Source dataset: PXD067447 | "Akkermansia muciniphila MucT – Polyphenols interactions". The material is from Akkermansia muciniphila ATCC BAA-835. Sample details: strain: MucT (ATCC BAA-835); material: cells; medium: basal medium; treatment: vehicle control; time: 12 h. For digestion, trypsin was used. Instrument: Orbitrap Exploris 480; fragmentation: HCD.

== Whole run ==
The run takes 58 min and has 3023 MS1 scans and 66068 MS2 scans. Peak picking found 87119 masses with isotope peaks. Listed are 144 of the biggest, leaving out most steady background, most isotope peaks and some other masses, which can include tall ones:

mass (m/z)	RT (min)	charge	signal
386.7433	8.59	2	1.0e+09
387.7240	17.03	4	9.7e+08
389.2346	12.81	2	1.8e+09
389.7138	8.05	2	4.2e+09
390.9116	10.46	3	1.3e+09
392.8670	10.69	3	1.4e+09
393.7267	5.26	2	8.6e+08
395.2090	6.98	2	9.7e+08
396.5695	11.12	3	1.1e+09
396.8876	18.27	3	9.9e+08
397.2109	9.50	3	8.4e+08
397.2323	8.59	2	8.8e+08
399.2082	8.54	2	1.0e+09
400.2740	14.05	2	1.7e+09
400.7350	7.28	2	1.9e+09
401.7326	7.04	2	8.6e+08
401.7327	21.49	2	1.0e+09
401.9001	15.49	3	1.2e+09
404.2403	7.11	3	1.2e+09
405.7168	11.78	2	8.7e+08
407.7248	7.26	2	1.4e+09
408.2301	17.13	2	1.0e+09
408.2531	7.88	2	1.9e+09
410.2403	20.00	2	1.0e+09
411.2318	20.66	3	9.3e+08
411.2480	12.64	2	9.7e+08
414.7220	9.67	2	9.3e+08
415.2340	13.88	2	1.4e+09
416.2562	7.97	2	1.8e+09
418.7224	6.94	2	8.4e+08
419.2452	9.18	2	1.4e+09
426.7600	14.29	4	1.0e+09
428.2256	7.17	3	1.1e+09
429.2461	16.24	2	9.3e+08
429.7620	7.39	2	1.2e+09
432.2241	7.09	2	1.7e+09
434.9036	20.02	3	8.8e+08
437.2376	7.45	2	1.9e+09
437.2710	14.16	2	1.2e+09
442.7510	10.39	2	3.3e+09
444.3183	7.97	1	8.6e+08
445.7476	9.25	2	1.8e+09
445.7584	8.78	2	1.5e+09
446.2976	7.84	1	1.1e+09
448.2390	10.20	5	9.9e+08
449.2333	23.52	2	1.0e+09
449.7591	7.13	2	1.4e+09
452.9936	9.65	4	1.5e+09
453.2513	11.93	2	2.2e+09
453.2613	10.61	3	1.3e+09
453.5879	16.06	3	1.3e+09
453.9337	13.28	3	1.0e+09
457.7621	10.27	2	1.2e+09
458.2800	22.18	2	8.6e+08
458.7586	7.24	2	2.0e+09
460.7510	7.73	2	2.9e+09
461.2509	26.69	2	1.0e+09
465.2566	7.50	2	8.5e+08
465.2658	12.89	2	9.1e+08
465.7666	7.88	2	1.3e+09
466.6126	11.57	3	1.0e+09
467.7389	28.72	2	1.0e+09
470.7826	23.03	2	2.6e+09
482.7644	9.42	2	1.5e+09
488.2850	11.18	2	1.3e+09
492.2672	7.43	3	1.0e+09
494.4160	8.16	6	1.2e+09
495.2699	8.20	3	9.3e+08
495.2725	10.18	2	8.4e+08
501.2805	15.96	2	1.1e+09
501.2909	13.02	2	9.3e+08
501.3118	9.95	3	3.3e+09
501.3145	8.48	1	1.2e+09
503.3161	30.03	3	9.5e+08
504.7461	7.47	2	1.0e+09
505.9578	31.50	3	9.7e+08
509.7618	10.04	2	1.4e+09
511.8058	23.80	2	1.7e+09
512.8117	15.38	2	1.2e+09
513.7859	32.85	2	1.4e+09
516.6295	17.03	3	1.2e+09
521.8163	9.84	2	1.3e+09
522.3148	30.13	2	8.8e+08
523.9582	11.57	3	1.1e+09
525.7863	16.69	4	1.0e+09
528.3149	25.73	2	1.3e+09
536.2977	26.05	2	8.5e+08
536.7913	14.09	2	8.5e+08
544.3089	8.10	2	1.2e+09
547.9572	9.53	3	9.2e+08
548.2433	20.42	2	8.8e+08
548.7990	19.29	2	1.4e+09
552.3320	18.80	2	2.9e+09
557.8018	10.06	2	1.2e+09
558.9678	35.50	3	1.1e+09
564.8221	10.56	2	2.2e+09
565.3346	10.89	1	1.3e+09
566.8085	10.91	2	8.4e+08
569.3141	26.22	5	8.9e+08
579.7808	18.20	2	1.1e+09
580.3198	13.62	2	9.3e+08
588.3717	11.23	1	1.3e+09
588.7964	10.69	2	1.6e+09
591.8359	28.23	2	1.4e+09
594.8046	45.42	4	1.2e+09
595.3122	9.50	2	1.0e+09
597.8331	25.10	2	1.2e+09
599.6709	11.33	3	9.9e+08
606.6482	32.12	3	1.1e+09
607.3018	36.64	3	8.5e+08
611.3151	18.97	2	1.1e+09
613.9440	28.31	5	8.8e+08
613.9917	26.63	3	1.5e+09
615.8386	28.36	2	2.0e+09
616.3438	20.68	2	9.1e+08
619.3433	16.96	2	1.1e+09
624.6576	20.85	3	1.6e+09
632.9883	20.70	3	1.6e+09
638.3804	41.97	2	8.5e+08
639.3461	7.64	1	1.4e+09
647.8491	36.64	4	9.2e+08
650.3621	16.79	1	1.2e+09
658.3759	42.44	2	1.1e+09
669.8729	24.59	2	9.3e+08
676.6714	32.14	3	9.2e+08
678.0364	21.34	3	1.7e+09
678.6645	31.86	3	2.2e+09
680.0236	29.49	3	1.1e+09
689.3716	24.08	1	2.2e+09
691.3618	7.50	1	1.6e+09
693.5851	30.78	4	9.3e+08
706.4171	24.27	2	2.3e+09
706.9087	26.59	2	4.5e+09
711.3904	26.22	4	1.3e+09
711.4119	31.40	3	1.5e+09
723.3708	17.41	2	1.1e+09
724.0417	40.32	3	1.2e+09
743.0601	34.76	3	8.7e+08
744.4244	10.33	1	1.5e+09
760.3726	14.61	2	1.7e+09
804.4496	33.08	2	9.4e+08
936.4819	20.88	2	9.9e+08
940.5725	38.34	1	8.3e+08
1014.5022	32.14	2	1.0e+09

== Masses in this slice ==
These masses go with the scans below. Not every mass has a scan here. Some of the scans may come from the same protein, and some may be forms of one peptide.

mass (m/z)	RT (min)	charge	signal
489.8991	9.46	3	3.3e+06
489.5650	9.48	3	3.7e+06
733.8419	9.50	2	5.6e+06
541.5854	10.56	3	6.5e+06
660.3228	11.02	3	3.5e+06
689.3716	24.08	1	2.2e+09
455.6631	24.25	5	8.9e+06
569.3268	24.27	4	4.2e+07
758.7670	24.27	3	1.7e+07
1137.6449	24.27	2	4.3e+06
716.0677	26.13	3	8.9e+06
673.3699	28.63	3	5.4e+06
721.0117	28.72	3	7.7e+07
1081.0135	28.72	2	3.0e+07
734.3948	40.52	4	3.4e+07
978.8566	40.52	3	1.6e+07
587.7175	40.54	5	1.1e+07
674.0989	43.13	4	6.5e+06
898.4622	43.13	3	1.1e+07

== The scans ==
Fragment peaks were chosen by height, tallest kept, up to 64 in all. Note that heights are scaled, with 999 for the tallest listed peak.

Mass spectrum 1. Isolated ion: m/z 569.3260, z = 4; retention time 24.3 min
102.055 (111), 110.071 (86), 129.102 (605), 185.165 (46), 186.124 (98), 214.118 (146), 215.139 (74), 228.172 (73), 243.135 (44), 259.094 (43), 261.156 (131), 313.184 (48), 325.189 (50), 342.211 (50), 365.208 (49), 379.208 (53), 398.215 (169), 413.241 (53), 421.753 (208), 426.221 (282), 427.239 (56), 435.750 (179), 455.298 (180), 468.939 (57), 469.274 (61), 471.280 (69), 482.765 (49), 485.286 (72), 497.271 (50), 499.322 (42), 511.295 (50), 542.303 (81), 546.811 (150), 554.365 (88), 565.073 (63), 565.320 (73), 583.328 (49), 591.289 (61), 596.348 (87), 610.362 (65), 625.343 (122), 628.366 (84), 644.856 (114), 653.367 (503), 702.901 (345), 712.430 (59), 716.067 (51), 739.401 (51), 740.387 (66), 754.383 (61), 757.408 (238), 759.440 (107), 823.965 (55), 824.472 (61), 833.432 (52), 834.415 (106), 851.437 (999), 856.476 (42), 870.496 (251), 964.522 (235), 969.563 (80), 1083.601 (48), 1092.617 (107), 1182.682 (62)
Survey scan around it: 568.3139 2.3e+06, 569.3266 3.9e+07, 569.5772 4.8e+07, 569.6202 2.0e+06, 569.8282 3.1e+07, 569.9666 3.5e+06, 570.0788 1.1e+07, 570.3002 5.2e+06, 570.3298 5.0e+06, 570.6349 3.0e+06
ID: KKELEELVNVKIPENLHNK (high, 99%)
Source protein: GreA/GreB family elongation factor (Amuc_0531, B2UNZ9)
Assignments:
102.055 111 Imm-E
110.071 86 Imm-H
129.102 605 b2++
185.165 46 none
186.124 98 internal VN-CO
214.118 146 internal VN
215.139 74 internal EL-CO
228.172 73 internal VK
243.135 44 internal EL
259.094 43 internal EE
261.156 131 y2
313.184 48 none
325.189 50 none
342.211 50 internal NVK
365.208 49 none
379.208 53 b6++
398.215 169 y3
413.241 53 none
421.753 208 none
426.221 282 y7++
427.239 56 b7-NH3++
435.750 179 b7++
455.298 180 internal NVKI
468.939 57 y12+++
469.274 61 y12+++ M+1
471.280 69 none
482.765 49 y8++
485.286 72 b8++
497.271 50 none
499.322 42 b4
511.295 50 y4
542.303 81 b9++
546.811 150 y9++
554.365 88 none
565.073 63 p-NH3++++
565.320 73 p-NH3++++ M+1
583.328 49 b10-NH3++
591.289 61 internal PENLH
596.348 87 y10++
610.362 65 b5-H2O
625.343 122 y5
628.366 84 b5
644.856 114 y11-NH3++
653.367 503 y11++
702.901 345 y12++
712.430 59 b12++
716.067 51 y18+++
739.401 51 b6-H2O
740.387 66 b6-NH3
754.383 61 y6
757.408 238 b6
759.440 107 y13++
823.965 55 y14++
824.472 61 y14++ M+1
833.432 52 y7-H2O
834.415 106 y7-NH3
851.437 999 y7
856.476 42 none
870.496 251 b7
964.522 235 y8
969.563 80 b8
1083.601 48 b9
1092.617 107 y9
1182.682 62 b10

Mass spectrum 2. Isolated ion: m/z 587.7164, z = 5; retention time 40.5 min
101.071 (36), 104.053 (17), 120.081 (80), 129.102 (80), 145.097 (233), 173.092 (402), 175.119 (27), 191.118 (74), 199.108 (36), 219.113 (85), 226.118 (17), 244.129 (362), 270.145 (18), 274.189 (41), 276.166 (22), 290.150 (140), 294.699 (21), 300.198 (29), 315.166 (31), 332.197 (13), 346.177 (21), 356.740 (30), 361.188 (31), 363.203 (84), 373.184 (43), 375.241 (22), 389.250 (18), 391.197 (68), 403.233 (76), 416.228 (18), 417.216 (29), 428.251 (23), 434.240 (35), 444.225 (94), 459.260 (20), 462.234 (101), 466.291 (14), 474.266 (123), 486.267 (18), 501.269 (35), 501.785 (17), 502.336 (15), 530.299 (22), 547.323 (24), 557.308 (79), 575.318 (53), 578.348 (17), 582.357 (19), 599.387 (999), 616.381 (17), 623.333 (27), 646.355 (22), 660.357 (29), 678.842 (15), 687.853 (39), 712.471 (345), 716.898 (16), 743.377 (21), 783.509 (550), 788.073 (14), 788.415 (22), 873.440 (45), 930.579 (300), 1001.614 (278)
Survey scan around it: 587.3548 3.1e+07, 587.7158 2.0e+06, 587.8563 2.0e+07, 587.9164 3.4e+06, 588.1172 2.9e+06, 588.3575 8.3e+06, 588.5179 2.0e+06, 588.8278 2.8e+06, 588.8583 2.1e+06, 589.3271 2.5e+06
ID: LKNLFMEDKSIIQEMIKGQDVAEVR (fairly high, 90%)
Source protein: GreA/GreB family elongation factor (Amuc_0531, B2UNZ9)
Assignments:
101.071 36 Imm-Q
104.053 17 Imm-M
120.081 80 Imm-F
129.102 80 none
145.097 233 none
173.092 402 none
175.119 27 y1
191.118 74 none
199.108 36 none
219.113 85 none
226.118 17 none
244.129 362 none
270.145 18 none
274.189 41 y2
276.166 22 none
290.150 140 none
294.699 21 none
300.198 29 none
315.166 31 none
332.197 13 none
346.177 21 none
356.740 30 none
361.188 31 none
363.203 84 none
373.184 43 none
375.241 22 none
389.250 18 none
391.197 68 none
403.233 76 y3
416.228 18 none
417.216 29 none
428.251 23 none
434.240 35 none
444.225 94 none
459.260 20 none
462.234 101 none
466.291 14 none
474.266 123 y4
486.267 18 none
501.269 35 y9++
501.785 17 none
502.336 15 none
530.299 22 none
547.323 24 none
557.308 79 none
575.318 53 none
578.348 17 none
582.357 19 none
599.387 999 none
616.381 17 b5
623.333 27 y11++
646.355 22 none
660.357 29 b11++
678.842 15 y12-H2O++
687.853 39 y12++
712.471 345 none
716.898 16 b12++
743.377 21 y13-NH3++
783.509 550 none
788.073 14 b20+++
788.415 22 b20+++ M+1
873.440 45 y8
930.579 300 none
1001.614 278 none
Likely interfering peptide: TAAFALPLLTR, charge 2, m/z 587.35; its peaks: b2 173.092, b3 244.129, y2 276.166, y3 389.250, b4 391.197, b5 462.234, y4 502.336, b6 575.318, y5 599.387, y6 712.471, y7 783.509, y8 930.579, y9 1001.614

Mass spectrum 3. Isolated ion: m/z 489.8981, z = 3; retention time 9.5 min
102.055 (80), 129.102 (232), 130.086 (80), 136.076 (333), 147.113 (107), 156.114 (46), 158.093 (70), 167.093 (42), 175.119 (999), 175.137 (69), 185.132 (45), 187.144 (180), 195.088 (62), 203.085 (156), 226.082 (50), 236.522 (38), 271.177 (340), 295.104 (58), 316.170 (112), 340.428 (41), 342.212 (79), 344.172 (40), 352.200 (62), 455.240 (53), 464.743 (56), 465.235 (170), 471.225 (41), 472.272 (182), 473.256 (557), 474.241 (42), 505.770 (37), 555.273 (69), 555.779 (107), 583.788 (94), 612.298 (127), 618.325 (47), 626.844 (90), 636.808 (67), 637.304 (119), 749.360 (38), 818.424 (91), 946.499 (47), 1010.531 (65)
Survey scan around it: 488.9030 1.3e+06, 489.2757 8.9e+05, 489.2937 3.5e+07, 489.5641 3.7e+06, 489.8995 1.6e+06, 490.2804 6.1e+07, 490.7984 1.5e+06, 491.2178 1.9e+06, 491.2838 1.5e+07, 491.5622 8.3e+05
ID: ENGGYQDAKEVEK selected as M+1 (high, 99%)
Source protein: GreA/GreB family elongation factor (Amuc_0531, B2UNZ9)
Assignments:
102.055 80 a1
129.102 232 y1-H2O
130.086 80 y1-NH3
136.076 333 Imm-Y
147.113 107 y1
156.114 46 none
158.093 70 none
167.093 42 none
175.119 999 none
175.137 69 none
185.132 45 none
187.144 180 none
195.088 62 none
203.085 156 none
226.082 50 b2-H2O
236.522 38 none
271.177 340 none
295.104 58 none
316.170 112 none
340.428 41 none
342.212 79 none
344.172 40 none
352.200 62 y6++
455.240 53 none
464.743 56 y8-H2O++
465.235 170 y8-NH3++
471.225 41 none
472.272 182 none
473.256 557 none
474.241 42 none
505.770 37 none
555.273 69 y9++
555.779 107 y9++ M+1
583.788 94 y10++
612.298 127 y11++
618.325 47 none
626.844 90 none
636.808 67 none
637.304 119 none
749.360 38 none
818.424 91 y7
946.499 47 y8
1010.531 65 none

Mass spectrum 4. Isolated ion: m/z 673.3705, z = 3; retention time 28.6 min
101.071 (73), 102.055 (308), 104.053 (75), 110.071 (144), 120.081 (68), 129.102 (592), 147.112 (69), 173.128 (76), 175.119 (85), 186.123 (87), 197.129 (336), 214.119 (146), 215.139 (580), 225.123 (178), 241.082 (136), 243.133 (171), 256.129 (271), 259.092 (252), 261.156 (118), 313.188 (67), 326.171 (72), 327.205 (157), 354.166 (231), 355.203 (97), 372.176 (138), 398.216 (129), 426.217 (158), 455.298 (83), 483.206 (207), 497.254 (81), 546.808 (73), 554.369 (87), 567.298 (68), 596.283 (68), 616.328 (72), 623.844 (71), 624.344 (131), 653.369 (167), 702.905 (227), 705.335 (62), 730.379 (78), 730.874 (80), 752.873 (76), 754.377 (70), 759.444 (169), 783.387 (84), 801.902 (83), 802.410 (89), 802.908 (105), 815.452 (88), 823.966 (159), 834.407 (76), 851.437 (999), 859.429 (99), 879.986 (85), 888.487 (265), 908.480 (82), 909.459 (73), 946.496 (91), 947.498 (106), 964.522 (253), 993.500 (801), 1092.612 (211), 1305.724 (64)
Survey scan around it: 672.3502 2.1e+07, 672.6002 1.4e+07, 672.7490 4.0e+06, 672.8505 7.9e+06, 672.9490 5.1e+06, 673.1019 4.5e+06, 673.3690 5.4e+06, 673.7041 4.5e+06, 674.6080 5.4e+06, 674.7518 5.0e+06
Against scan 1, the neutral mass is about 256.19 Da lighter. Recurring here: that scan's y7++, y8, y9, y9++, y11++, y12++, y13++ and y14++. Moved by the same mass: scan 1's b4 to 243.133 (b2 here), b5 to 372.176 (b3 here).
ID: ELEELVNVKIPENLHNK (high, 99%)
Source protein: GreA/GreB family elongation factor (Amuc_0531, B2UNZ9)
Assignments:
101.071 73 none
102.055 308 a1
104.053 75 none
110.071 144 Imm-H
120.081 68 none
129.102 592 y1-H2O
147.112 69 y1
173.128 76 none
175.119 85 none
186.123 87 internal VN-CO
197.129 336 none
214.119 146 internal VN
215.139 580 a2
225.123 178 b2-H2O
241.082 136 internal EE-H2O
243.133 171 b2
256.129 271 none
259.092 252 internal EE
261.156 118 y2
313.188 67 internal VNV
326.171 72 none
327.205 157 internal LVN
354.166 231 b3-H2O
355.203 97 none
372.176 138 b3
398.216 129 y3
426.217 158 y7++
455.298 83 internal NVKI
483.206 207 b4-H2O
497.254 81 none
546.808 73 y9++
554.369 87 none
567.298 68 none
596.283 68 none
616.328 72 none
623.844 71 none
624.344 131 b11-NH3++
653.369 167 y11++
702.905 227 y12++
705.335 62 internal PENLHN
730.379 78 none
730.874 80 none
752.873 76 none
754.377 70 y6
759.444 169 y13++
783.387 84 none
801.902 83 none
802.410 89 none
802.908 105 none
815.452 88 y14-NH3++
823.966 159 y14++
834.407 76 y7-NH3
851.437 999 y7
859.429 99 none
879.986 85 none
888.487 265 y15++
908.480 82 b8-H2O
909.459 73 b8-NH3
946.496 91 none
947.498 106 y8-NH3
964.522 253 y8
993.500 801 none
1092.612 211 y9
1305.724 64 y11

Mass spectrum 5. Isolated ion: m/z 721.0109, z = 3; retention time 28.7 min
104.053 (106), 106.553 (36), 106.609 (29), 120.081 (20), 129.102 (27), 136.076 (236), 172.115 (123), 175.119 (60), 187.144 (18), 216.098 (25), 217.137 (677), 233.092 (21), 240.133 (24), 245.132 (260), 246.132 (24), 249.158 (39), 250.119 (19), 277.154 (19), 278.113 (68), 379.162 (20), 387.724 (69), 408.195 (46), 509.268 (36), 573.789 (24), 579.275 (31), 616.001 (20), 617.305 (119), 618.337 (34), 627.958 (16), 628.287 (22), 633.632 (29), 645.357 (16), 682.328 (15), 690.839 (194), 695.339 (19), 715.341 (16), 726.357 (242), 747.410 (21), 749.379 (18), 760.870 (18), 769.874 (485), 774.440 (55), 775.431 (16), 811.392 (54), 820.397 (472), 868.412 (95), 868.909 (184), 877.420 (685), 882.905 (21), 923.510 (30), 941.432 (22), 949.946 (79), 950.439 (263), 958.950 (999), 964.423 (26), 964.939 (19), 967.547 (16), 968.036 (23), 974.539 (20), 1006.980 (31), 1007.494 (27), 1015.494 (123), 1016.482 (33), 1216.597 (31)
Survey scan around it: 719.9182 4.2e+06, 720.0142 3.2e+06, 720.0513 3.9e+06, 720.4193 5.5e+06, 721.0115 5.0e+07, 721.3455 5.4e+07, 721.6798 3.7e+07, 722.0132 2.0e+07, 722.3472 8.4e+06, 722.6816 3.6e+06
ID: MLYNTSAFSEQDRGALMAR (high, 99%)
Source protein: GreA/GreB family elongation factor (Amuc_0531, B2UNZ9)
Assignments:
104.053 106 Imm-M
106.553 36 none
106.609 29 none
120.081 20 Imm-F
129.102 27 none
136.076 236 Imm-Y
172.115 123 none
175.119 60 y1
187.144 18 none
216.098 25 internal NT
217.137 677 a2
233.092 21 none
240.133 24 none
245.132 260 b2
246.132 24 none
249.158 39 internal LY-CO
250.119 19 internal YN-CO
277.154 19 internal LY
278.113 68 internal YN
379.162 20 internal YNT
387.724 69 y7++
408.195 46 b3
509.268 36 y9++
573.789 24 y10++
579.275 31 none
616.001 20 none
617.305 119 y11++
618.337 34 y6
627.958 16 none
628.287 22 none
633.632 29 none
645.357 16 none
682.328 15 y12-NH3++
690.839 194 y12++
695.339 19 none
715.341 16 p-NH3+++
726.357 242 y13++
747.410 21 none
749.379 18 none
760.870 18 y14-H2O++
769.874 485 y14++
774.440 55 y7
775.431 16 none
811.392 54 y15-H2O++
820.397 472 y15++
868.412 95 y16-H2O++
868.909 184 y16-NH3++
877.420 685 y16++
882.905 21 none
923.510 30 none
941.432 22 none
949.946 79 y17-H2O++
950.439 263 y17-NH3++
958.950 999 y17++
964.423 26 none
964.939 19 none
967.547 16 none
968.036 23 none
974.539 20 none
1006.980 31 y18-NH3++
1007.494 27 none
1015.494 123 y18++
1016.482 33 none
1216.597 31 none

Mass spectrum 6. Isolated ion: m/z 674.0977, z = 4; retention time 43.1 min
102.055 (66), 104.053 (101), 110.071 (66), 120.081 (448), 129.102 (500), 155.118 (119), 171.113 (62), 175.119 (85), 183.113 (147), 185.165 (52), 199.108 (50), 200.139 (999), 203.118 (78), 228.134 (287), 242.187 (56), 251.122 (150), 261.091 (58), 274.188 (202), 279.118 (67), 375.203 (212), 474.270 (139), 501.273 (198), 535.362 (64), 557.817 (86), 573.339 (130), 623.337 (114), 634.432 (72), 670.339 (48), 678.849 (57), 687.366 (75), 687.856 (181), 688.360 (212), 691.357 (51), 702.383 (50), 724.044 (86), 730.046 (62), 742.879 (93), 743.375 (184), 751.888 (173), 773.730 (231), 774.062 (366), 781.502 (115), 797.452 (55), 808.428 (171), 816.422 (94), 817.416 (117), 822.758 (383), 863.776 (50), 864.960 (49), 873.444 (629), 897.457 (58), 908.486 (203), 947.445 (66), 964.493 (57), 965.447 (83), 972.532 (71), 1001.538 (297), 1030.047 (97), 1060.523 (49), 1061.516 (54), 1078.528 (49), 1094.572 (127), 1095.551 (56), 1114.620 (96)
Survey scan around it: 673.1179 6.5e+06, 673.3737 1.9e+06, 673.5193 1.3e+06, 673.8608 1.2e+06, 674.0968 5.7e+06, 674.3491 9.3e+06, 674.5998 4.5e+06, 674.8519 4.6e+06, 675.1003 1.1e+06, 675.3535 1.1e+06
Against scan 2, this peptide measures about 241.18 Da lighter. The peaks in common include scan 2's y1, y2, y4, y8, y9++, y11++ and y12++. Moved by the same mass: scan 2's b5 to 375.203 (b3 here).
ID: NLFMEDKSIIQEMIKGQDVAEVR (high, 99%)
Source protein: GreA/GreB family elongation factor (Amuc_0531, B2UNZ9)
Assignments:
102.055 66 Imm-E
104.053 101 Imm-M
110.071 66 none
120.081 448 Imm-F
129.102 500 none
155.118 119 none
171.113 62 internal VA
175.119 85 y1
183.113 147 none
185.165 52 none
199.108 50 none
200.139 999 a2
203.118 78 none
228.134 287 b2
242.187 56 internal IK
251.122 150 internal FM-CO
261.091 58 internal ME
274.188 202 y2
279.118 67 internal FM
375.203 212 b3
474.270 139 y4
501.273 198 y9++
535.362 64 none
557.817 86 y10++
573.339 130 y5
623.337 114 y11++
634.432 72 none
670.339 48 none
678.849 57 y12-H2O++
687.366 75 none
687.856 181 y12++
688.360 212 y6
691.357 51 none
702.383 50 none
724.044 86 none
730.046 62 y19+++
742.879 93 y13-H2O++
743.375 184 y13-NH3++
751.888 173 y13++
773.730 231 y20+++
774.062 366 y20+++ M+1
781.502 115 none
797.452 55 none
808.428 171 y14++
816.422 94 y7
817.416 117 none
822.758 383 y21+++
863.776 50 none
864.960 49 y15++
873.444 629 y8
897.457 58 none
908.486 203 y16++
947.445 66 none
964.493 57 none
965.447 83 b8
972.532 71 y17++
1001.538 297 y9
1030.047 97 y18++
1060.523 49 b9-H2O
1061.516 54 none
1078.528 49 b9
1094.572 127 y19++
1095.551 56 none
1114.620 96 y10

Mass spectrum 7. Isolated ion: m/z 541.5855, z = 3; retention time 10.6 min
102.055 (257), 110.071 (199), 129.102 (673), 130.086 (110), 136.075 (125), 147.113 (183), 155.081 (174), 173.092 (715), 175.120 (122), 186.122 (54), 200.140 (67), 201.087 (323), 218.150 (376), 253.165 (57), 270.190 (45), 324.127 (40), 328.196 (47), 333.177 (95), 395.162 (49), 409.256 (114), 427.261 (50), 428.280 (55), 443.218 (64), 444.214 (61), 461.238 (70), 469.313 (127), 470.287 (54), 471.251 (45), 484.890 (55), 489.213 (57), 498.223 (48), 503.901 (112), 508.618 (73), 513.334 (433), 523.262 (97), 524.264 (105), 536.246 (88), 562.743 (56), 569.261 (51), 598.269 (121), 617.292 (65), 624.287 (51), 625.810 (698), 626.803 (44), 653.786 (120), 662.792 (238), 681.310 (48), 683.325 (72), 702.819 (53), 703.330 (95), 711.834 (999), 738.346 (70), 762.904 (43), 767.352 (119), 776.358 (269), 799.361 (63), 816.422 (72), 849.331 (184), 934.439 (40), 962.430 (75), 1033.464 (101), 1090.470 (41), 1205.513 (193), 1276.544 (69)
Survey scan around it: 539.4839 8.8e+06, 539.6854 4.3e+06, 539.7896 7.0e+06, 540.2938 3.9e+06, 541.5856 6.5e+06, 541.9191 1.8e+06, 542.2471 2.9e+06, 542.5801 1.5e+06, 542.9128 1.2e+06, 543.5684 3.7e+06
ID: AEGDLRENGGYQDAK (high, 99%)
Source protein: GreA/GreB family elongation factor (Amuc_0531, B2UNZ9)
Assignments:
102.055 257 Imm-E
110.071 199 none
129.102 673 y1-H2O
130.086 110 y1-NH3
136.075 125 Imm-Y
147.113 183 y1
155.081 174 none
173.092 715 a2
175.120 122 none
186.122 54 none
200.140 67 y2-H2O
201.087 323 b2
218.150 376 y2
253.165 57 none
270.190 45 none
324.127 40 none
328.196 47 none
333.177 95 y3
395.162 49 none
409.256 114 none
427.261 50 none
428.280 55 none
443.218 64 y4-H2O
444.214 61 y4-NH3
461.238 70 y4
469.313 127 none
470.287 54 none
471.251 45 none
484.890 55 none
489.213 57 none
498.223 48 none
503.901 112 none
508.618 73 none
513.334 433 none
523.262 97 none
524.264 105 none
536.246 88 none
562.743 56 none
569.261 51 y10++
598.269 121 none
617.292 65 y11-NH3++
624.287 51 none
625.810 698 y11++
626.803 44 none
653.786 120 none
662.792 238 none
681.310 48 none
683.325 72 y12++
702.819 53 y13-H2O++
703.330 95 y13-NH3++
711.834 999 y13++
738.346 70 y7
762.904 43 none
767.352 119 y14-H2O++
776.358 269 y14++
799.361 63 none
816.422 72 none
849.331 184 none
934.439 40 none
962.430 75 none
1033.464 101 none
1090.470 41 none
1205.513 193 none
1276.544 69 none

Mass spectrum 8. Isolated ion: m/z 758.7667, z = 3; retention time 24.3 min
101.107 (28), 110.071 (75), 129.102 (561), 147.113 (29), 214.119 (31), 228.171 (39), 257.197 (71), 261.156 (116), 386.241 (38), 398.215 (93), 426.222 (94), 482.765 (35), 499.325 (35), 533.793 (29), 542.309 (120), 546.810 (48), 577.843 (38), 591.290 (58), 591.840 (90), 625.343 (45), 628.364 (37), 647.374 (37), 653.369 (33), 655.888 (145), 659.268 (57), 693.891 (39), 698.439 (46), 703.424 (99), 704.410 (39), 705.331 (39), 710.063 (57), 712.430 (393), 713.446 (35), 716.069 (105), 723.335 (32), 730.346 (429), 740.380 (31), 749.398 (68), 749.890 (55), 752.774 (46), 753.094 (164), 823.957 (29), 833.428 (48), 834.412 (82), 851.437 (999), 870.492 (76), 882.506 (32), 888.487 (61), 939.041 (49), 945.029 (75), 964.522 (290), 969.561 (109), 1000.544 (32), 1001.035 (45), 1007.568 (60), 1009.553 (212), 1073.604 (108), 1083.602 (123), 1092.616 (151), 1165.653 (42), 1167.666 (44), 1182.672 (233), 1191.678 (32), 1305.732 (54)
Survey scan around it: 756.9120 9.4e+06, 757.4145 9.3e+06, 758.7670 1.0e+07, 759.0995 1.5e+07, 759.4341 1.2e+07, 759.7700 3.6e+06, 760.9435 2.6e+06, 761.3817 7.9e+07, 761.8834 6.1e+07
Same neutral mass as scan 1, in a different charge state and at about the same time. Recurring here: scan 1's y7, y7++, y8, y8++, y9, y9++, y11++ and y18+++.
ID: KKELEELVNVKIPENLHNK (high, 99%)
Source protein: GreA/GreB family elongation factor (Amuc_0531, B2UNZ9)
Assignments:
101.107 28 a1
110.071 75 Imm-H
129.102 561 b2++
147.113 29 y1
214.119 31 internal VN
228.171 39 internal VK
257.197 71 b2
261.156 116 y2
386.241 38 b3
398.215 93 y3
426.222 94 y7++
482.765 35 y8++
499.325 35 b4
533.793 29 b9-NH3++
542.309 120 b9++
546.810 48 y9++
577.843 38 none
591.290 58 internal PENLH
591.840 90 b10++
625.343 45 y5
628.364 37 b5
647.374 37 b11-NH3++
653.369 33 y11++
655.888 145 b11++
659.268 57 none
693.891 39 y12-H2O++
698.439 46 none
703.424 99 b12-H2O++
704.410 39 none
705.331 39 internal PENLHN
710.063 57 none
712.430 393 b12++
713.446 35 none
716.069 105 y18+++
723.335 32 none
730.346 429 none
740.380 31 b6-NH3
749.398 68 none
749.890 55 none
752.774 46 none
753.094 164 p-NH3+++
823.957 29 none
833.428 48 y7-H2O
834.412 82 y7-NH3
851.437 999 y7
870.492 76 b7
882.506 32 b15++
888.487 61 y15++
939.041 49 b16++
945.029 75 y16++
964.522 290 y8
969.561 109 b8
1000.544 32 y17-H2O++
1001.035 45 y17-NH3++
1007.568 60 b17++
1009.553 212 y17++
1073.604 108 y18++
1083.602 123 b9
1092.616 151 y9
1165.653 42 b10-NH3
1167.666 44 none
1182.672 233 b10
1191.678 32 y10
1305.732 54 y11

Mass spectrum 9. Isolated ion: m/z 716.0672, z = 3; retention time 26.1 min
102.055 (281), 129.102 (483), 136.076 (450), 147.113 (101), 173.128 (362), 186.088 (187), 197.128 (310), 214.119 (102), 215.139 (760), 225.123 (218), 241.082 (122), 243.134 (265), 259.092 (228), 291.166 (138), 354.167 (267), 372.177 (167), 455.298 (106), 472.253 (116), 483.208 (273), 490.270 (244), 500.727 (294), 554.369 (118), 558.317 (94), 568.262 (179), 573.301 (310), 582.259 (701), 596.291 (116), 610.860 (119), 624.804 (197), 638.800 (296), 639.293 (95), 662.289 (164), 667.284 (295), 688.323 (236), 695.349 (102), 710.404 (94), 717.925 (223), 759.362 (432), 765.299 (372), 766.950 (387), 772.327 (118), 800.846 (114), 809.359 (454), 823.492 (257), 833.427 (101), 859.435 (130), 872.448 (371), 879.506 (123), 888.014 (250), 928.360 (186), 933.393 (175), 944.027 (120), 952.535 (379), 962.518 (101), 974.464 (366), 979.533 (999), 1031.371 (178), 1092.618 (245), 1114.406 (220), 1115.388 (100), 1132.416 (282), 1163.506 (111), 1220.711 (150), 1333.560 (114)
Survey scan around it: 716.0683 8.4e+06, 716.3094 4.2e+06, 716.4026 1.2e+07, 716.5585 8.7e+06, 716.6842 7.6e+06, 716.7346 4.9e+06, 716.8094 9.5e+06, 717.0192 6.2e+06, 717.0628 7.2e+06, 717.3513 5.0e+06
Against scan 4, the neutral mass is about 128.09 Da heavier. Recurring here: scan 4's b2, b3 and y1. Moved by the same mass, divided by the ion's charge: scan 4's y7 to 979.533 (y8 here), y7++ to 490.270 (y8++ here), y8 to 1092.618 (y9 here), y9 to 1220.711 (y10 here), y9++ to 610.860 (y10++ here).
ID: ELEELVNVKIPENLHNKK (fairly high, 90%)
Source protein: GreA/GreB family elongation factor (Amuc_0531, B2UNZ9)
Assignments:
102.055 281 a1
129.102 483 y1-H2O
136.076 450 none
147.113 101 y1
173.128 362 none
186.088 187 none
197.128 310 none
214.119 102 none
215.139 760 a2
225.123 218 b2-H2O
241.082 122 none
243.134 265 b2
259.092 228 none
291.166 138 none
354.167 267 b3-H2O
372.177 167 b3
455.298 106 internal NVKI
472.253 116 none
483.208 273 b4-H2O
490.270 244 y8++
500.727 294 none
554.369 118 none
558.317 94 none
568.262 179 none
573.301 310 none
582.259 701 none
596.291 116 b5-H2O
610.860 119 y10++
624.804 197 none
638.800 296 none
639.293 95 none
662.289 164 none
667.284 295 none
688.323 236 none
695.349 102 none
710.404 94 none
717.925 223 none
759.362 432 none
765.299 372 none
766.950 387 y13++
772.327 118 none
800.846 114 none
809.359 454 none
823.492 257 y14++
833.427 101 none
859.435 130 none
872.448 371 none
879.506 123 y15-NH3++
888.014 250 y15++
928.360 186 none
933.393 175 none
944.027 120 y16-NH3++
952.535 379 y16++
962.518 101 none
974.464 366 none
979.533 999 y8
1031.371 178 none
1092.618 245 y9
1114.406 220 none
1115.388 100 none
1132.416 282 none
1163.506 111 none
1220.711 150 y10
1333.560 114 none
Likely interfering peptide: RFNEDCYCTIGQVGNTQHMNEMSGK, charge 4, m/z 716.31; its peaks: y3 291.166, b5 662.289, b6 765.299, b7 928.360, y8 933.393, b8 1031.371, b9 1132.416, y12 1333.560

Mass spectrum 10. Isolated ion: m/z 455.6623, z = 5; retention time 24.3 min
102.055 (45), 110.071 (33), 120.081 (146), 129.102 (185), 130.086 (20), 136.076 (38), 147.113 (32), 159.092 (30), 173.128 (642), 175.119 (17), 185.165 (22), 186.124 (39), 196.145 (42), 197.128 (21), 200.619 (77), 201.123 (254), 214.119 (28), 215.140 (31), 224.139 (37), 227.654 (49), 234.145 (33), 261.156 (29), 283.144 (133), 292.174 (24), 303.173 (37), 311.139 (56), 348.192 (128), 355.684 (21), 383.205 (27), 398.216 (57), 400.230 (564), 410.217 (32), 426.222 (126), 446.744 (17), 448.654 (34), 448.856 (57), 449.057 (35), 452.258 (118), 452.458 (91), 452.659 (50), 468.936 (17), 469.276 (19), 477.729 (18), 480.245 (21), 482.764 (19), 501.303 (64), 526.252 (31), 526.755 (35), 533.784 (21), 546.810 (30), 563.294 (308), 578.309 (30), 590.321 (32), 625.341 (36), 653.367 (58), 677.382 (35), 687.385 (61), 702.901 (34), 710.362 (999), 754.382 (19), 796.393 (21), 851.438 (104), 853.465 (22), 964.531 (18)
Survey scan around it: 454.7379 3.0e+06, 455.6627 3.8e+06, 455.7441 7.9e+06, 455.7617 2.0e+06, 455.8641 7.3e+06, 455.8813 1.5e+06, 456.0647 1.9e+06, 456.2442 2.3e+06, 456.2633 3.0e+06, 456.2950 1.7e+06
Same neutral mass as scan 1, in a different charge state and at about the same time. Recurring here: scan 1's y6, y7, y7++, y8++, y9++, y11++, y12++ and y12+++.
ID: KKELEELVNVKIPENLHNK (high, 99%)
Source protein: GreA/GreB family elongation factor (Amuc_0531, B2UNZ9)
Assignments:
102.055 45 Imm-E
110.071 33 Imm-H
120.081 146 none
129.102 185 b2++
130.086 20 y1-NH3
136.076 38 none
147.113 32 y1
159.092 30 none
173.128 642 none
175.119 17 none
185.165 22 none
186.124 39 none
196.145 42 none
197.128 21 none
200.619 77 none
201.123 254 none
214.119 28 none
215.140 31 none
224.139 37 none
227.654 49 none
234.145 33 none
261.156 29 y2
283.144 133 none
292.174 24 none
303.173 37 none
311.139 56 none
348.192 128 none
355.684 21 none
383.205 27 none
398.216 57 y3
400.230 564 none
410.217 32 none
426.222 126 y7++
446.744 17 none
448.654 34 none
448.856 57 none
449.057 35 none
452.258 118 p-NH3^5
452.458 91 p-NH3^5 M+1
452.659 50 p-NH3^5 M+2
468.936 17 y12+++
469.276 19 y12+++ M+1
477.729 18 none
480.245 21 none
482.764 19 y8++
501.303 64 none
526.252 31 none
526.755 35 none
533.784 21 none
546.810 30 y9++
563.294 308 none
578.309 30 none
590.321 32 none
625.341 36 y5
653.367 58 y11++
677.382 35 none
687.385 61 none
702.901 34 y12++
710.362 999 none
754.382 19 y6
796.393 21 none
851.438 104 y7
853.465 22 b7-NH3
964.531 18 none
Likely interfering peptide: SIFYPAGR, charge 2, m/z 455.74; its peaks: y1 175.119, b2 201.123, b3 348.192, y4 400.230, y5 563.294, y6 710.362

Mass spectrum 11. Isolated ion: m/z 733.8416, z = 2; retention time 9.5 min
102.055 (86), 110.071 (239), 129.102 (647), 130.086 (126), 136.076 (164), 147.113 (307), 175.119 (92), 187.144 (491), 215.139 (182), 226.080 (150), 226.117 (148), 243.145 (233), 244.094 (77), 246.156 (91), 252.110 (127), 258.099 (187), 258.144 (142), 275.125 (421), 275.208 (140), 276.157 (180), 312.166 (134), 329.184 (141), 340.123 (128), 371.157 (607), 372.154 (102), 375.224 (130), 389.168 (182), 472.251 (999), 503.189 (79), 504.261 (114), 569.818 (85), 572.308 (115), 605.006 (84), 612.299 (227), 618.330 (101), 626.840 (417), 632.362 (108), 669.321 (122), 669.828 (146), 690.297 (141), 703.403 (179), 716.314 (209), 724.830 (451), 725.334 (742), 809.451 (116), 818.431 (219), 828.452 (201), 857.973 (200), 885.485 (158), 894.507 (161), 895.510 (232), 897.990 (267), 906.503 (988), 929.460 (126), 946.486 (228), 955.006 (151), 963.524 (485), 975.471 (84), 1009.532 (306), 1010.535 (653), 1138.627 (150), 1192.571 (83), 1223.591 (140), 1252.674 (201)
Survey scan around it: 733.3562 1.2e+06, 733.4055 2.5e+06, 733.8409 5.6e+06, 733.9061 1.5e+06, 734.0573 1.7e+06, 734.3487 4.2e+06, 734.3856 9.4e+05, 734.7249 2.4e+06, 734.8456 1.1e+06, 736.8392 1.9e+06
ID: ENGGYQDAKEVEK (high, 99%)
Source protein: GreA/GreB family elongation factor (Amuc_0531, B2UNZ9)
Assignments:
102.055 86 a1
110.071 239 none
129.102 647 y1-H2O
130.086 126 y1-NH3
136.076 164 Imm-Y
147.113 307 y1
175.119 92 none
187.144 491 none
215.139 182 none
226.080 150 b2-H2O
226.117 148 none
243.145 233 none
244.094 77 b2
246.156 91 none
252.110 127 none
258.099 187 none
258.144 142 y2-H2O
275.125 421 none
275.208 140 none
276.157 180 y2
312.166 134 none
329.184 141 internal AKE
340.123 128 b4-H2O
371.157 607 none
372.154 102 none
375.224 130 y3
389.168 182 none
472.251 999 none
503.189 79 b5-H2O
504.261 114 none
569.818 85 none
572.308 115 none
605.006 84 none
612.299 227 y11++
618.330 101 none
626.840 417 none
632.362 108 y5
669.321 122 y12++
669.828 146 y12++ M+1
690.297 141 none
703.403 179 y6
716.314 209 none
724.830 451 none
725.334 742 p-NH3++
809.451 116 none
818.431 219 y7
828.452 201 none
857.973 200 none
885.485 158 none
894.507 161 none
895.510 232 none
897.990 267 none
906.503 988 none
929.460 126 y8-NH3
946.486 228 y8
955.006 151 none
963.524 485 none
975.471 84 none
1009.532 306 none
1010.535 653 none
1138.627 150 none
1192.571 83 none
1223.591 140 y11
1252.674 201 none

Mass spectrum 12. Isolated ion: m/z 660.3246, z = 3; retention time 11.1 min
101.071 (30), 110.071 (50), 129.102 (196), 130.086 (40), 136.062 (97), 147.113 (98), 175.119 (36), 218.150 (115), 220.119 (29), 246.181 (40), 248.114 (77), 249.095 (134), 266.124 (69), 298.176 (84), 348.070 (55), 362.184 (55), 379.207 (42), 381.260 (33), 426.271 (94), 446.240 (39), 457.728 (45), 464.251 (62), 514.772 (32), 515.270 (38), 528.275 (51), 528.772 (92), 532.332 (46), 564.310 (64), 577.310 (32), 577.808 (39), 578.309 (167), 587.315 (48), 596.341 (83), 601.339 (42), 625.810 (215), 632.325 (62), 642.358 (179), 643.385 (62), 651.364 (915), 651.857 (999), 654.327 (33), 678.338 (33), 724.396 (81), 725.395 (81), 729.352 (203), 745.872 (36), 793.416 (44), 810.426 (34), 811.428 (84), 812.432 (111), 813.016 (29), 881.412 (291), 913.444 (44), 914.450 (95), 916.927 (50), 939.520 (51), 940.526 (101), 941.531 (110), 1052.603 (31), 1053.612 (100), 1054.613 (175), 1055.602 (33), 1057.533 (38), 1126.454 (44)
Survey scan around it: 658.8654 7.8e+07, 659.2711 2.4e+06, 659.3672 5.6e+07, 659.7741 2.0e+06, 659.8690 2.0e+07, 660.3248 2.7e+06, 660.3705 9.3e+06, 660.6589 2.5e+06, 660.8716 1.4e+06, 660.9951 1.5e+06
Relative to scan 7, the neutral mass is about 356.22 Da heavier. Shared peaks include that scan's y1, y2 and y11++.
ID: ISRAEGDLRENGGYQDAK (low, 60%)
Source protein: GreA/GreB family elongation factor (Amuc_0531, B2UNZ9), if the peptide is right
Assignments:
101.071 30 Imm-Q
110.071 50 none
129.102 196 y1-H2O
130.086 40 y1-NH3
136.062 97 none
147.113 98 y1
175.119 36 none
218.150 115 y2
220.119 29 none
246.181 40 none
248.114 77 none
249.095 134 none
266.124 69 none
298.176 84 none
348.070 55 none
362.184 55 none
379.207 42 none
381.260 33 none
426.271 94 none
446.240 39 none
457.728 45 none
464.251 62 none
514.772 32 none
515.270 38 none
528.275 51 none
528.772 92 none
532.332 46 none
564.310 64 none
577.310 32 none
577.808 39 none
578.309 167 none
587.315 48 none
596.341 83 none
601.339 42 none
625.810 215 y11++
632.325 62 none
642.358 179 none
643.385 62 none
651.364 915 none
651.857 999 none
654.327 33 p-H2O+++
678.338 33 b13++
724.396 81 none
725.395 81 none
729.352 203 b7
745.872 36 none
793.416 44 none
810.426 34 none
811.428 84 none
812.432 111 none
813.016 29 none
881.412 291 b16++
913.444 44 none
914.450 95 none
916.927 50 b17++
939.520 51 none
940.526 101 none
941.531 110 none
1052.603 31 none
1053.612 100 none
1054.613 175 none
1055.602 33 none
1057.533 38 none
1126.454 44 none

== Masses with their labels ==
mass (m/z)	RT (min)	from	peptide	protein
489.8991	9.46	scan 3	ENGGYQDAKEVEK selected as M+1	GreA/GreB family elongation factor (B2UNZ9)
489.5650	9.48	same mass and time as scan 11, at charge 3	ENGGYQDAKEVEK	GreA/GreB family elongation factor (B2UNZ9)
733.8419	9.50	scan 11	ENGGYQDAKEVEK	GreA/GreB family elongation factor (B2UNZ9)
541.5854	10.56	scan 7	AEGDLRENGGYQDAK	GreA/GreB family elongation factor (B2UNZ9)
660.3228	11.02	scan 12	ISRAEGDLRENGGYQDAK (uncertain)	GreA/GreB family elongation factor (B2UNZ9), if the peptide is right
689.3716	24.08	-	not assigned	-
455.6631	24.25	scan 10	KKELEELVNVKIPENLHNK	GreA/GreB family elongation factor (B2UNZ9)
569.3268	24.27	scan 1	KKELEELVNVKIPENLHNK	GreA/GreB family elongation factor (B2UNZ9)
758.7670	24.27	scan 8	KKELEELVNVKIPENLHNK	GreA/GreB family elongation factor (B2UNZ9)
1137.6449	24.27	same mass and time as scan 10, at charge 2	KKELEELVNVKIPENLHNK	GreA/GreB family elongation factor (B2UNZ9)
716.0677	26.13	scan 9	ELEELVNVKIPENLHNKK	GreA/GreB family elongation factor (B2UNZ9)
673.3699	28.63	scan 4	ELEELVNVKIPENLHNK	GreA/GreB family elongation factor (B2UNZ9)
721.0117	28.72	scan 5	MLYNTSAFSEQDRGALMAR	GreA/GreB family elongation factor (B2UNZ9)
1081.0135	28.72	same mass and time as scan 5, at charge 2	MLYNTSAFSEQDRGALMAR	GreA/GreB family elongation factor (B2UNZ9)
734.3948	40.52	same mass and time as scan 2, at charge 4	LKNLFMEDKSIIQEMIKGQDVAEVR	GreA/GreB family elongation factor (B2UNZ9)
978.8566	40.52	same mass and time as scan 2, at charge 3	LKNLFMEDKSIIQEMIKGQDVAEVR	GreA/GreB family elongation factor (B2UNZ9)
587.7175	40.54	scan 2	LKNLFMEDKSIIQEMIKGQDVAEVR	GreA/GreB family elongation factor (B2UNZ9)
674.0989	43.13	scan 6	NLFMEDKSIIQEMIKGQDVAEVR	GreA/GreB family elongation factor (B2UNZ9)
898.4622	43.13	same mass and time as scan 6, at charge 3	NLFMEDKSIIQEMIKGQDVAEVR	GreA/GreB family elongation factor (B2UNZ9)

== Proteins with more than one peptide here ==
- Scans 1, 2, 3, 4, 5, 6, 7, 8, 9, 10 and 11: 8 peptides of GreA/GreB family elongation factor (Amuc_0531, B2UNZ9). These scans cover residues 386-410, 415-433, 470-489 and 493-511 of its 615 residues. Scan 12 may belong here too.